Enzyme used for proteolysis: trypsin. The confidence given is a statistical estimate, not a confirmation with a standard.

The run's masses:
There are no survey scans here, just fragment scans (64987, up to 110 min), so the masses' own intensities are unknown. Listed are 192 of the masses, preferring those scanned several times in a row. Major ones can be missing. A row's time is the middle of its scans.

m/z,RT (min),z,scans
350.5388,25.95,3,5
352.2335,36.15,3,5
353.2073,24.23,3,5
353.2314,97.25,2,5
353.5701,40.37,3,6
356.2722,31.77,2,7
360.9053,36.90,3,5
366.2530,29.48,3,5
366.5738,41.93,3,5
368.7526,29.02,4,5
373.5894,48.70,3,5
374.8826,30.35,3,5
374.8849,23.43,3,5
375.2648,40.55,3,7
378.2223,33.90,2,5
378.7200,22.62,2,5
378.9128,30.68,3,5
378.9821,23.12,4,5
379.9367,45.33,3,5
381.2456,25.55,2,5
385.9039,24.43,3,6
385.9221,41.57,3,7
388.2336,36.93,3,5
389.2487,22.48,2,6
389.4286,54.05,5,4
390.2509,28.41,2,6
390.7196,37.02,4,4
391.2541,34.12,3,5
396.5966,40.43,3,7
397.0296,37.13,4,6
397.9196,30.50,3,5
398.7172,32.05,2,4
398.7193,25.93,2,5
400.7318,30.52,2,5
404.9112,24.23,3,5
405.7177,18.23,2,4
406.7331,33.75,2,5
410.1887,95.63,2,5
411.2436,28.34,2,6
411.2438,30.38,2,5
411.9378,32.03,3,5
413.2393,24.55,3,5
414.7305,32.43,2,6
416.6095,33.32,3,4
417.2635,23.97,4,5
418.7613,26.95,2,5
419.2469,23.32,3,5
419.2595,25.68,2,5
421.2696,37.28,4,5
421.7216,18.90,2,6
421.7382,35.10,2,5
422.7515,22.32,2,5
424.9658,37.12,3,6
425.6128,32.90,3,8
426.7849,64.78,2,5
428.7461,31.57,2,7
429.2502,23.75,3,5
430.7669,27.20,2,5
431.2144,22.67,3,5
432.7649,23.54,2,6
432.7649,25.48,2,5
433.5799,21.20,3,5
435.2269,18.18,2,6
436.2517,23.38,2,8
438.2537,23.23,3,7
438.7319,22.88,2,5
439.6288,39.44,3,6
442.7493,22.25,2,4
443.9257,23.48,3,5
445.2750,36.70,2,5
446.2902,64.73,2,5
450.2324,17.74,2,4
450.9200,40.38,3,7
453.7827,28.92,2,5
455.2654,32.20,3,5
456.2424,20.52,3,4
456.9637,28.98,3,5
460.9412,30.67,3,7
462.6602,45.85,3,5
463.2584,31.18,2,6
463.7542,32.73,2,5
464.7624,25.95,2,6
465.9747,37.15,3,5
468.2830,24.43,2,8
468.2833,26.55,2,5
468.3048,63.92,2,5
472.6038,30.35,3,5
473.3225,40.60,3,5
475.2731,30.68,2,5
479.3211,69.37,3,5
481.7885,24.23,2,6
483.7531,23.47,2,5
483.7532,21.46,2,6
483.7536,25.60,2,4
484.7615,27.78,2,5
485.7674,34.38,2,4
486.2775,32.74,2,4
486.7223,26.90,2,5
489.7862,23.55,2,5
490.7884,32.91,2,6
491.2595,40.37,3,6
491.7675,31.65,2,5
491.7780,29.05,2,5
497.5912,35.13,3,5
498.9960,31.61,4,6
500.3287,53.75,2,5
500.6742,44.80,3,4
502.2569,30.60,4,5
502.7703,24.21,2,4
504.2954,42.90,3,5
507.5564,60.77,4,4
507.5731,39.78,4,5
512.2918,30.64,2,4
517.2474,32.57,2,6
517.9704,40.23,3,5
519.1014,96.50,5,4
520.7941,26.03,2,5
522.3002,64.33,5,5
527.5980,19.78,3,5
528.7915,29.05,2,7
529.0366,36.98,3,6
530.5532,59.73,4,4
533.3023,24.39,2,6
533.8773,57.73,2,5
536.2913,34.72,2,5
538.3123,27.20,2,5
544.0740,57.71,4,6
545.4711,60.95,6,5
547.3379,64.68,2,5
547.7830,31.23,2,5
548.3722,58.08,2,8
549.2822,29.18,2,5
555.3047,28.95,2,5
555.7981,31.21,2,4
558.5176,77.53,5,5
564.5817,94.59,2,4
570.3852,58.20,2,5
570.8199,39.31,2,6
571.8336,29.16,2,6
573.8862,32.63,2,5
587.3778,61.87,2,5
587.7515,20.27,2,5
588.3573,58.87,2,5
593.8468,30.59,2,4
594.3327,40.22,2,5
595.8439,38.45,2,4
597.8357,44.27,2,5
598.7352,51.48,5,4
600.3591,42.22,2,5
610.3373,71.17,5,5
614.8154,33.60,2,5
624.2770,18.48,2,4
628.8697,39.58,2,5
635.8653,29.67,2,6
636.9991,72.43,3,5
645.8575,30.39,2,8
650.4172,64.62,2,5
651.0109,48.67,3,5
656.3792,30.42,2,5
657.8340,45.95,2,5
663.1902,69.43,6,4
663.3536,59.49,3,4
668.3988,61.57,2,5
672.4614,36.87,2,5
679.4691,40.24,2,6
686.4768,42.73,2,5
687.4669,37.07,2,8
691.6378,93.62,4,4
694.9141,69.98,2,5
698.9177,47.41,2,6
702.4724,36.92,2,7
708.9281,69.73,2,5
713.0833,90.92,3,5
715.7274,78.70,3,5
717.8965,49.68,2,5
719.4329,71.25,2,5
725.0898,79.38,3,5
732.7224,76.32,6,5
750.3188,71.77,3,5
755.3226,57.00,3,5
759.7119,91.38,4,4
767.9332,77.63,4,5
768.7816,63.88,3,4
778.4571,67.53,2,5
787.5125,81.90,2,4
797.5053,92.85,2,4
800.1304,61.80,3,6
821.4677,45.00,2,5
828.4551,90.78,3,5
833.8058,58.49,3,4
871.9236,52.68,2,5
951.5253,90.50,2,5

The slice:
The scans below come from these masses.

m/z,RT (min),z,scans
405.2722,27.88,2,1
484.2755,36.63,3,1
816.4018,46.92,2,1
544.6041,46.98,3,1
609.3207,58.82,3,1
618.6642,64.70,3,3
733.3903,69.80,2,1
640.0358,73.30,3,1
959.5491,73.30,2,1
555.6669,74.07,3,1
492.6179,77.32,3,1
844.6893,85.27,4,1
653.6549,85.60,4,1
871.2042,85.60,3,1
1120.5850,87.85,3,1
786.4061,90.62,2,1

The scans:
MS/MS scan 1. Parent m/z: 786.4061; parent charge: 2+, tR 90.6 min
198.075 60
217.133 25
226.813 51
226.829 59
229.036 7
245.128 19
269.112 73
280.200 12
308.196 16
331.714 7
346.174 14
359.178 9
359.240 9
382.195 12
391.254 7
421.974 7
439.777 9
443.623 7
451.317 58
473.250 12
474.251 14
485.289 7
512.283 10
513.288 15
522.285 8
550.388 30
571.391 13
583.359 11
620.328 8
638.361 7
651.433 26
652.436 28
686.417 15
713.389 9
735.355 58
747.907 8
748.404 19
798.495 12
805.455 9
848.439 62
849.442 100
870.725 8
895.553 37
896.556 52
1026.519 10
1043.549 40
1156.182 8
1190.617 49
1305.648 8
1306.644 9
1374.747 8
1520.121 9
Rank 1: no confident match
Part of the spectrum fits: (tmtpro)-NNSDLPPLFGVPFTVK(tmtpro) [z=3] - y1 451.317, y2 550.388, b3 620.328, y3 651.433, b4 735.355, b5 848.439, y5 895.553

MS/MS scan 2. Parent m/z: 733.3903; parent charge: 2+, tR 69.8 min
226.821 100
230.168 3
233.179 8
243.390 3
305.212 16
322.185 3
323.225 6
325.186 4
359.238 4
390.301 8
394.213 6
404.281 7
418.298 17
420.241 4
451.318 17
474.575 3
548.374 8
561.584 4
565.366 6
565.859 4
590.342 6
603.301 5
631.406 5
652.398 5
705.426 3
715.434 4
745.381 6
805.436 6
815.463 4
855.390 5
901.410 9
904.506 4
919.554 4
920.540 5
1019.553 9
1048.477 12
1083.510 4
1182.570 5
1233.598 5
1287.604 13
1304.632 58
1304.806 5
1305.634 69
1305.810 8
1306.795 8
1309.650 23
Rank 1: (tmtpro)-IFSYNQSFR (moderate, 80%); alternatively other (very weak, 20%)
Assigned peaks:
322.185  y2
901.410  y7
1048.477  y8
418.298  b1
565.366  b2
652.398  b3
815.463  b4
390.301  a1
305.212  cleaved tag
Probable second peptide in the scan: (tmtpro)-DLGNTVIVVEHDEDAIR [z=3] - y3 359.238, b3 590.342, b5 805.436, y7 855.390, b6 904.506, y9 1083.510, y10 1182.570

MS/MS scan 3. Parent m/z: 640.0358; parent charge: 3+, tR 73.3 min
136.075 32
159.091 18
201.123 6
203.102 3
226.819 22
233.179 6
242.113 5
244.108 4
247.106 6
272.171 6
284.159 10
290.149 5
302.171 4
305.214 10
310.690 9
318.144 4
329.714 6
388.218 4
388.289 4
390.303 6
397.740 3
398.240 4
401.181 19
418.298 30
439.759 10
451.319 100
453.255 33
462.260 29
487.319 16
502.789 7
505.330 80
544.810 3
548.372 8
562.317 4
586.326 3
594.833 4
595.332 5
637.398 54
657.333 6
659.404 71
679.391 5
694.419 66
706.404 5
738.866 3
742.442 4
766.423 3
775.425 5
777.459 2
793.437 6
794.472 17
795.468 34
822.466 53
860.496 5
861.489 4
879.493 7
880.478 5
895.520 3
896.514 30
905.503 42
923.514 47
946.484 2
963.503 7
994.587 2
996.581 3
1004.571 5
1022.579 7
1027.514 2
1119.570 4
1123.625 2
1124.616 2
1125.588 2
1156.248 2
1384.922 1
Rank 1: (tmtpro)-LSPGYTVTTGWK(tmtpro) (very strong, 99%)
Assigned peaks:
451.319  y1
637.398  y2
694.419  y3
795.468  y4
398.240  y4²⁺
896.514  y5
418.298  b1
505.330  b2
659.404  b4
822.466  b5
923.514  b6
1022.579  b7
1123.625  b8
310.690  y2-NH3²⁺
777.459  y4-H2O
879.493  y5-NH3
439.759  y5-H2O²⁺
487.319  b2-H2O
905.503  b6-H2O
1004.571  b7-H2O
390.303  a1
794.472  a5
895.520  a6
994.587  a7
201.123  internal-TV
203.102  internal-TT
242.113  internal-SPG
244.108  internal-GW
284.159  internal-TVT-H2O
302.171  internal-TVT
318.144  internal-PGY
136.075  Imm-Y
159.091  Imm-W
305.214  cleaved tag
Probable second peptide in the scan: (tmtpro)-VTSNSVM(ox)NSFFIPR [z=3] - y2 272.171, y5 679.391, b4 706.404, y6 766.423, b5 793.437

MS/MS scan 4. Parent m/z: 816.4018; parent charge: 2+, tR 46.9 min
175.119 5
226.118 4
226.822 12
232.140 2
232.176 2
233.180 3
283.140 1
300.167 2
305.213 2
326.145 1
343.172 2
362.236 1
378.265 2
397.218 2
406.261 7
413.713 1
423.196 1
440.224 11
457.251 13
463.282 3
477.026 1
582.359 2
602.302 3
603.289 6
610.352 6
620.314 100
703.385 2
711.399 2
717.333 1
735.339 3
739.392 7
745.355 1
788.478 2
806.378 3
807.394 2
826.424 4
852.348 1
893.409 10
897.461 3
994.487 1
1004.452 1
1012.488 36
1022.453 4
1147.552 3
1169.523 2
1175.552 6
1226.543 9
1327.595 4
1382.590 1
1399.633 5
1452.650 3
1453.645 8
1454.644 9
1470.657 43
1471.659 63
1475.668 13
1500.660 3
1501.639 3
Rank 1: (tmtpro)-TGFESADYPQGR (very strong, 99%)
Assigned peaks:
175.119  y1
232.140  y2
457.251  y4
620.314  y5
735.339  y6
806.378  y7
893.409  y8
1022.453  y9
1169.523  y10
1226.543  y11
406.261  b1
463.282  b2
610.352  b3
739.392  b4
826.424  b5
897.461  b6
1012.488  b7
1175.552  b8
343.172  y3-NH3
440.224  y4-NH3
603.289  y5-NH3
717.333  y6-H2O
994.487  b7-H2O
378.265  a1
582.359  a3
711.399  a4
1147.552  a8
807.394  precursor-H2O²⁺
226.118  internal-PQ
283.140  internal-PQG
305.213  cleaved tag

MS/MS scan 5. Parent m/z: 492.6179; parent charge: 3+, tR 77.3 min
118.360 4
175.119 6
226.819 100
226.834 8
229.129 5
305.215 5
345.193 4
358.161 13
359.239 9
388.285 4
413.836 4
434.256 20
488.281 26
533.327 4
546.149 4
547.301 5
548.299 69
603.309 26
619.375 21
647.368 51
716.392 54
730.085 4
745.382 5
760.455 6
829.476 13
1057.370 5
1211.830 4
Rank 1: (tmtpro)-ENVILDELAR (very strong, 99%)
Assigned peaks:
175.119  y1
359.239  y3
488.281  y4
603.309  y5
716.392  y6
829.476  y7
434.256  b1
548.299  b2
647.368  b3
760.455  b4
229.129  y2-NH3
619.375  a3
358.161  internal-LDE
305.215  cleaved tag

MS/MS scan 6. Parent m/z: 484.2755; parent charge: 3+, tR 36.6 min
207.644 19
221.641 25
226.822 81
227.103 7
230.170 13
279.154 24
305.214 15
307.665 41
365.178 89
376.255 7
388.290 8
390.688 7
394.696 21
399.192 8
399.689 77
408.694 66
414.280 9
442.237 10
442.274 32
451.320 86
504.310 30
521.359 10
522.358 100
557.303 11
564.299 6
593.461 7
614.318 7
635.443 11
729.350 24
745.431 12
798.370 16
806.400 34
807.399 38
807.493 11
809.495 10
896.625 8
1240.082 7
Rank 1: (tmtpro)-HDGDSLAK(tmtpro) (very strong, 99%)
Assigned peaks:
451.320  y1
522.358  y2
635.443  y3
442.274  b1
221.641  b1²⁺
557.303  b2
279.154  b2²⁺
614.318  b3
307.665  b3²⁺
729.350  b4
365.178  b4²⁺
408.694  b5²⁺
798.370  b5-H2O
399.689  b5-H2O²⁺
414.280  a1
305.214  cleaved tag

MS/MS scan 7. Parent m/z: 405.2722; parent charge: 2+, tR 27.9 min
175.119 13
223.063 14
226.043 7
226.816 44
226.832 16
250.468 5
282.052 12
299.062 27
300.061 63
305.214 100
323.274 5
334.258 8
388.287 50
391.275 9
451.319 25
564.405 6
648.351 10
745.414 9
Rank 1: not identified

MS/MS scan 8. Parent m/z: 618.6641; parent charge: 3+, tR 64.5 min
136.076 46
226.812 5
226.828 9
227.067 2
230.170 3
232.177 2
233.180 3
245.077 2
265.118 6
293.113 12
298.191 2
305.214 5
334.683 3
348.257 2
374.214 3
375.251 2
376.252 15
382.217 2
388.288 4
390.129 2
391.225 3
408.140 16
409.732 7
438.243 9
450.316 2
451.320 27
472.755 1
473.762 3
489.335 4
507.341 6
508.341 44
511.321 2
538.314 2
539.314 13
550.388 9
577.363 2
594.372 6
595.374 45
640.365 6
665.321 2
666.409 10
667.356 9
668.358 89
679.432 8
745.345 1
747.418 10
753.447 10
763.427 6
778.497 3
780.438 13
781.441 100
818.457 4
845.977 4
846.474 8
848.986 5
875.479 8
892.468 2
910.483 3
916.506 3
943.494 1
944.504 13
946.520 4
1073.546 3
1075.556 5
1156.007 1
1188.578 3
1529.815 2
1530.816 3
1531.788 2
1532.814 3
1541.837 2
Rank 1: (tmtpro)-AYEIYEDASGK(tmtpro) (very strong, 99%)
Assigned peaks:
451.320  y1
508.341  y2
595.374  y3
298.191  y3²⁺
666.409  y4
391.225  y5²⁺
910.483  y6
376.252  b1
539.314  b2
668.358  b3
781.441  b4
944.504  b5
1073.546  b6
1188.578  b7
577.363  y3-H2O
382.217  y5-H2O²⁺
892.468  y6-H2O
763.427  b4-H2O
348.257  a1
511.321  a2
640.365  a3
753.447  a4
916.506  a5
227.067  internal-ED-H2O
245.077  internal-ED
265.118  internal-YE-CO
293.113  internal-YE
390.129  internal-YED-H2O
408.140  internal-YED
136.076  Imm-Y
305.214  cleaved tag
Probable second peptide in the scan: (tmtpro)-ALEEAGAEVEVK(tmtpro) [z=3] - b2 489.335, y2 550.388, y3 679.432, b4 747.418, y4 778.497, b5 818.457, b6 875.479, b7 946.520, b8 1075.556

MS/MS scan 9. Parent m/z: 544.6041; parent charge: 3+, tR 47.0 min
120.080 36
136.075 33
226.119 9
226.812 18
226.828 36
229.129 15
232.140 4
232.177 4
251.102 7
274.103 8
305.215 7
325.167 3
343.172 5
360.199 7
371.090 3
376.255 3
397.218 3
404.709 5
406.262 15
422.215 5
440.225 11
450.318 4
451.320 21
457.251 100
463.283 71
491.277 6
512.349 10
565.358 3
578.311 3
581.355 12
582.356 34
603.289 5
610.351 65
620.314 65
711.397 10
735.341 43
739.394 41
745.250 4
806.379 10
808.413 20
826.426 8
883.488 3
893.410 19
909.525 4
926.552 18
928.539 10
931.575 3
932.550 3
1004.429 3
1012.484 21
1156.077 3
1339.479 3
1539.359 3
Same neutral mass as scan 4, in a different charge state and at about the same time. Recurring here: that scan's b5, b7, y2, y4, y5, y6, y7 and y8.
Rank 1: (tmtpro)-TGFESADYPQGR (very strong, 99%)
Assigned peaks:
232.140  y2
360.199  y3
457.251  y4
229.129  y4²⁺
620.314  y5
735.341  y6
806.379  y7
893.410  y8
406.262  b1
463.283  b2
610.351  b3
739.394  b4
826.426  b5
1012.484  b7
343.172  y3-NH3
440.225  y4-NH3
603.289  y5-NH3
808.413  b5-H2O
582.356  a3
711.397  a4
226.119  internal-PQ
274.103  internal-SAD
120.080  Imm-F
136.075  Imm-Y
305.215  cleaved tag

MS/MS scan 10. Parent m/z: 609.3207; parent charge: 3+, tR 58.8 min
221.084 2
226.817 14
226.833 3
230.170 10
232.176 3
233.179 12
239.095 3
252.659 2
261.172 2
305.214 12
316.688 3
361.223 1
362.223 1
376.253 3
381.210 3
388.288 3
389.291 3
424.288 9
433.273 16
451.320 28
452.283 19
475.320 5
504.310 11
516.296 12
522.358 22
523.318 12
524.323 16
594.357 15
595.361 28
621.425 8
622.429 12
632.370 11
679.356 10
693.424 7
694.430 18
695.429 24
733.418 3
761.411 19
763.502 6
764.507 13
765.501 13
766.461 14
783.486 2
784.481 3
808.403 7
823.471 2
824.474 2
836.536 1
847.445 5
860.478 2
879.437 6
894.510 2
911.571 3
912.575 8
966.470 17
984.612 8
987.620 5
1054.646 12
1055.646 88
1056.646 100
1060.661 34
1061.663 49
Rank 1: (tmtpro)-QAQEVSAEYPMIR (strong, 90%)
Assigned peaks:
516.296  y4
679.356  y5
808.403  y6
879.437  y7
966.470  y8
433.273  b1
504.310  b2
632.370  b3
761.411  b4
860.478  b5
733.418  a4
305.214  cleaved tag

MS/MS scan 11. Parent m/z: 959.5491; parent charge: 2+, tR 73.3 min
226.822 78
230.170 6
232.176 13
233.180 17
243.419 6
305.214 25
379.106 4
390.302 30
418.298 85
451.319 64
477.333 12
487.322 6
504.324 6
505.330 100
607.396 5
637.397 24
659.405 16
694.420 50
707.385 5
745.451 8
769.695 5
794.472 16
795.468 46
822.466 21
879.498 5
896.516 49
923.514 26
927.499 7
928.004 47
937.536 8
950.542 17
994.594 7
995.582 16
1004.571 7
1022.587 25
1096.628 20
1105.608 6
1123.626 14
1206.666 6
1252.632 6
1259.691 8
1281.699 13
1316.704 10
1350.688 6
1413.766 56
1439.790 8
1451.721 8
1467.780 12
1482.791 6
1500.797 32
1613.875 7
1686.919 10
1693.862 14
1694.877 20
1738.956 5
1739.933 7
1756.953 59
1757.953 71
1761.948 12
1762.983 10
Same neutral mass as scan 3, in a different charge state and at about the same time. Recurring here: that scan's b6, b7, b8, y1, y2, y3, y4 and y5.
Rank 1: (tmtpro)-LSPGYTVTTGWK(tmtpro) (very strong, 99%)
Assigned peaks:
451.319  y1
637.397  y2
694.420  y3
795.468  y4
896.516  y5
995.582  y6
1096.628  y7
1259.691  y8
1316.704  y9
1413.766  y10
707.385  y10²⁺
1500.797  y11
418.298  b1
505.330  b2
659.405  b4
822.466  b5
923.514  b6
1022.587  b7
1123.626  b8
1281.699  b10
1467.780  b11
1482.791  y11-H2O
487.322  b2-H2O
1004.571  b7-H2O
1206.666  b9-H2O
390.302  a1
477.333  a2
794.472  a5
994.594  a7
1439.790  a11
950.542  precursor-H2O²⁺
305.214  cleaved tag

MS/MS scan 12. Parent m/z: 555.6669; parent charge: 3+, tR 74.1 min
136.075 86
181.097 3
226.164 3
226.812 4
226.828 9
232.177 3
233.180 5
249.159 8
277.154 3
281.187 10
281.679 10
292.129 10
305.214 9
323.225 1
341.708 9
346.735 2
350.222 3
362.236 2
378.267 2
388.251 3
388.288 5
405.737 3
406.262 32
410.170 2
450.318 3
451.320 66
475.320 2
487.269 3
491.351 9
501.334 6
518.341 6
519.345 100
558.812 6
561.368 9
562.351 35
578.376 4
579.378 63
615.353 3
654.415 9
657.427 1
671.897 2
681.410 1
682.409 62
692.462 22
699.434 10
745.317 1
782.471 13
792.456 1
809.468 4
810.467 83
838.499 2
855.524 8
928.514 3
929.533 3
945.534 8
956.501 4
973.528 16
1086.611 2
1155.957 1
Rank 1: (tmtpro)-TIYQYLQK(tmtpro) (very strong, 99%)
Assigned peaks:
451.320  y1
226.164  y1²⁺
579.378  y2
692.462  y3
346.735  y3²⁺
855.524  y4
406.262  b1
519.345  b2
682.409  b3
810.467  b4
973.528  b5
1086.611  b6
561.368  y2-H2O
562.351  y2-NH3
281.679  y2-NH3²⁺
838.499  y4-NH3
501.334  b2-H2O
792.456  b4-H2O
956.501  b5-NH3
378.267  a1
491.351  a2
654.415  a3
782.471  a4
945.534  a5
249.159  internal-IY-CO
277.154  internal-IY
292.129  internal-YQ
136.075  Imm-Y
305.214  cleaved tag

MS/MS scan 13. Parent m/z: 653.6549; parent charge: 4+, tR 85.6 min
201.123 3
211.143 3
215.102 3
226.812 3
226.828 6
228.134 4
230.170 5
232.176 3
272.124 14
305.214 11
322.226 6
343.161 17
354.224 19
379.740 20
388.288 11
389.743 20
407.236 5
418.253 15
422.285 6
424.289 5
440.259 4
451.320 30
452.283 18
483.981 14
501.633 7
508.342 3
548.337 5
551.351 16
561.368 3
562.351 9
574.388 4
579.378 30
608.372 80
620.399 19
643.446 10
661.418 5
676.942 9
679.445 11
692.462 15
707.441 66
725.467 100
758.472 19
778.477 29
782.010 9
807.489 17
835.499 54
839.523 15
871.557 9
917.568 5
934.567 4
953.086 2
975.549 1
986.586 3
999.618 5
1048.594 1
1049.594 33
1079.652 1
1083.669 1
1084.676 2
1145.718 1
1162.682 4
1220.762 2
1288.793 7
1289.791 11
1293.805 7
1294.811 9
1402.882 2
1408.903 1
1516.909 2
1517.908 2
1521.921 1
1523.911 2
Rank 1: (tmtpro)-FVGVAGVDLPLK(tmtpro)DLQK(tmtpro) (very strong, 99%)
Assigned peaks:
451.320  y1
579.378  y2
692.462  y3
807.489  y4
620.399  y5²⁺
676.942  y6²⁺
725.467  y7²⁺
483.981  y7³⁺
782.010  y8²⁺
839.523  y9²⁺
917.568  y11²⁺
953.086  y12²⁺
452.283  b1
551.351  b2
608.372  b3
707.441  b4
778.477  b5
835.499  b6
934.567  b7
1049.594  b8
1162.682  b9
561.368  y2-H2O
562.351  y2-NH3
424.289  a1
679.445  a4
211.143  internal-LP
215.102  internal-VD
228.134  internal-GVA
272.124  internal-GVD
343.161  internal-AGVD
548.337  internal-K(tmtpro)D
643.446  internal-PLK(tmtpro)
661.418  internal-LK(tmtpro)D
758.472  internal-PLK(tmtpro)D
871.557  internal-PLK(tmtpro)DL
999.618  internal-PLK(tmtpro)DLQ
305.214  cleaved tag

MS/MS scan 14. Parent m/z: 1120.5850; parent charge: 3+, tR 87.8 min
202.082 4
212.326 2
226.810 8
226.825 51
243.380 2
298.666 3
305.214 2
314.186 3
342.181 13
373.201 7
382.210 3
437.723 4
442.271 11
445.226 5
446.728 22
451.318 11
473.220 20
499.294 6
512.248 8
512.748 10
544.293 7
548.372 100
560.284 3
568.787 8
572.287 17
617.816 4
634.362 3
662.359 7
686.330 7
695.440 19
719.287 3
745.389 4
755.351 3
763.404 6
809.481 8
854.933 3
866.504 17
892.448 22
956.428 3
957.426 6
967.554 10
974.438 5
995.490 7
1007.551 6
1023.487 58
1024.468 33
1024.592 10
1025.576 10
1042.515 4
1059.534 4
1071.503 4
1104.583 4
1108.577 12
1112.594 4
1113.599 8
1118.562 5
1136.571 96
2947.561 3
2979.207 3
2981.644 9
Rank 1: (tmtpro)-HGYTEMIPPFMVNSNSLLGTGNFPK(tmtpro) (very strong, 99%)
Assigned peaks:
451.318  y1
548.372  y2
695.440  y3
809.481  y4
866.504  y5
967.554  y6
1112.594  y18²⁺
442.271  b1
499.294  b2
662.359  b3
763.404  b4
382.210  b4²⁺
892.448  b5
446.728  b5²⁺
1023.487  b6
512.248  b6²⁺
1136.571  b7
568.787  b7²⁺
1007.551  y7-NH3
745.389  b4-H2O
373.201  b4-H2O²⁺
437.723  b5-H2O²⁺
1118.562  b7-H2O
634.362  a3
995.490  a6
1108.577  a7
202.082  internal-NS
342.181  internal-PPF
473.220  internal-PPFM
572.287  internal-PPFMV
686.330  internal-PPFMVN
305.214  cleaved tag
512.748  b6²⁺ iso1

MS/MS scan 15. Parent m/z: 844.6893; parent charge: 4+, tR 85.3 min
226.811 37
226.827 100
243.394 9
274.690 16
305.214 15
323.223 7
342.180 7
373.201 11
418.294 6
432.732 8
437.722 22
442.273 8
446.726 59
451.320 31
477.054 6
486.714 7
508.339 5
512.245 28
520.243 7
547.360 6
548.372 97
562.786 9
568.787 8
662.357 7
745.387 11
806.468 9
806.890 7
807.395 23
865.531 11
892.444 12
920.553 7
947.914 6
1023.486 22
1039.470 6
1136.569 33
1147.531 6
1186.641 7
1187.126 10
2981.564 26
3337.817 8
Relative to scan 14, the neutral mass is about 15.99 Da heavier. Shared peaks include that scan's b5, b5²⁺, b6, b6²⁺, b7, b7²⁺, y1 and y2.
Rank 1: (tmtpro)-HGYTEMIPPFM(ox)VNSNSLLGTGNFPK(tmtpro) (strong, 90%)
Assigned peaks:
451.320  y1
548.372  y2
274.690  y2²⁺
442.273  b1
662.357  b3
892.444  b5
446.726  b5²⁺
1023.486  b6
512.245  b6²⁺
1136.569  b7
568.787  b7²⁺
745.387  b4-H2O
373.201  b4-H2O²⁺
437.722  b5-H2O²⁺
342.180  internal-PPF
305.214  cleaved tag

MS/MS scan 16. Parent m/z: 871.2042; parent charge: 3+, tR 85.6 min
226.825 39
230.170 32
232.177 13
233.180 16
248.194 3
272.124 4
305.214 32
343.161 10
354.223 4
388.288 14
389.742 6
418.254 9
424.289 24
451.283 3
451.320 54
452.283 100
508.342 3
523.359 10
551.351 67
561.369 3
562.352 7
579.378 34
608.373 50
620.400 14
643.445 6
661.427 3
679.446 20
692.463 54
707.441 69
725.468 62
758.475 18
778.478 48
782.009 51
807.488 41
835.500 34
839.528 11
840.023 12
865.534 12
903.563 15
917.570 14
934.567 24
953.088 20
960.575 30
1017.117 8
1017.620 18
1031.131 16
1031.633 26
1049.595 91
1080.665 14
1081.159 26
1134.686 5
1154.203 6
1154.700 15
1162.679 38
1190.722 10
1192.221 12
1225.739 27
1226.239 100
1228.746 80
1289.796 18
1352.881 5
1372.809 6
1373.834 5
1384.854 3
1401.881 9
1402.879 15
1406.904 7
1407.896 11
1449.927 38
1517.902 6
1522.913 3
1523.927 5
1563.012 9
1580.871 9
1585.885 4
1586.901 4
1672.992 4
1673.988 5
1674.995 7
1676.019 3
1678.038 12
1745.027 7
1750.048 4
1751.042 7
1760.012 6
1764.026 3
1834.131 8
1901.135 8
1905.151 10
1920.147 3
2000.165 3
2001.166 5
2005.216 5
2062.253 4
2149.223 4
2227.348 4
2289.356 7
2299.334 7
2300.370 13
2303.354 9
Same neutral mass as scan 13, in a different charge state and at about the same time. Recurring here: that scan's y3, y4, y5²⁺, y7²⁺, y8²⁺, y9²⁺, y11²⁺ and y12²⁺.
Rank 1: (tmtpro)-FVGVAGVDLPLK(tmtpro)DLQK(tmtpro) (very strong, 99%)
Assigned peaks:
451.320  y1
579.378  y2
692.463  y3
807.488  y4
620.400  y5²⁺
1352.881  y6
1449.927  y7
725.468  y7²⁺
1563.012  y8
782.009  y8²⁺
1678.038  y9
839.528  y9²⁺
1834.131  y11
917.570  y11²⁺
1905.151  y12
953.088  y12²⁺
1031.131  y14²⁺
1080.665  y15²⁺
452.283  b1
551.351  b2
608.373  b3
707.441  b4
778.478  b5
835.500  b6
934.567  b7
1049.595  b8
1162.679  b9
1372.809  b11
1920.147  b13
960.575  b13²⁺
1017.117  b14²⁺
561.369  y2-H2O
562.352  y2-NH3
424.289  a1
523.359  a2
679.446  a4
1134.686  a9
865.534  precursor-NH3³⁺
272.124  internal-GVD
343.161  internal-AGVD
643.445  internal-PLK(tmtpro)
758.475  internal-PLK(tmtpro)D
305.214  cleaved tag
840.023  y9²⁺ iso1
1031.633  y14²⁺ iso1
1081.159  y15²⁺ iso1

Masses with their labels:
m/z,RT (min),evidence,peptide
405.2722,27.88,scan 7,not assigned
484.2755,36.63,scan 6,(tmtpro)-HDGDSLAK(tmtpro)
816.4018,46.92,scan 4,(tmtpro)-TGFESADYPQGR
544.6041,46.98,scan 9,(tmtpro)-TGFESADYPQGR
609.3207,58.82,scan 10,(tmtpro)-QAQEVSAEYPMIR
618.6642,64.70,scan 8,(tmtpro)-AYEIYEDASGK(tmtpro)
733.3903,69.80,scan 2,(tmtpro)-IFSYNQSFR (uncertain)
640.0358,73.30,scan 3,(tmtpro)-LSPGYTVTTGWK(tmtpro)
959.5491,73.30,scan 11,(tmtpro)-LSPGYTVTTGWK(tmtpro)
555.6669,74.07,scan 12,(tmtpro)-TIYQYLQK(tmtpro)
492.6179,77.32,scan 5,(tmtpro)-ENVILDELAR
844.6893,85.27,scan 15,(tmtpro)-HGYTEMIPPFM(ox)VNSNSLLGTGNFPK(tmtpro)
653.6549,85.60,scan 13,(tmtpro)-FVGVAGVDLPLK(tmtpro)DLQK(tmtpro)
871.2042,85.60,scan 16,(tmtpro)-FVGVAGVDLPLK(tmtpro)DLQK(tmtpro)
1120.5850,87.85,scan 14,(tmtpro)-HGYTEMIPPFMVNSNSLLGTGNFPK(tmtpro)
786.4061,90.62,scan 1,not assigned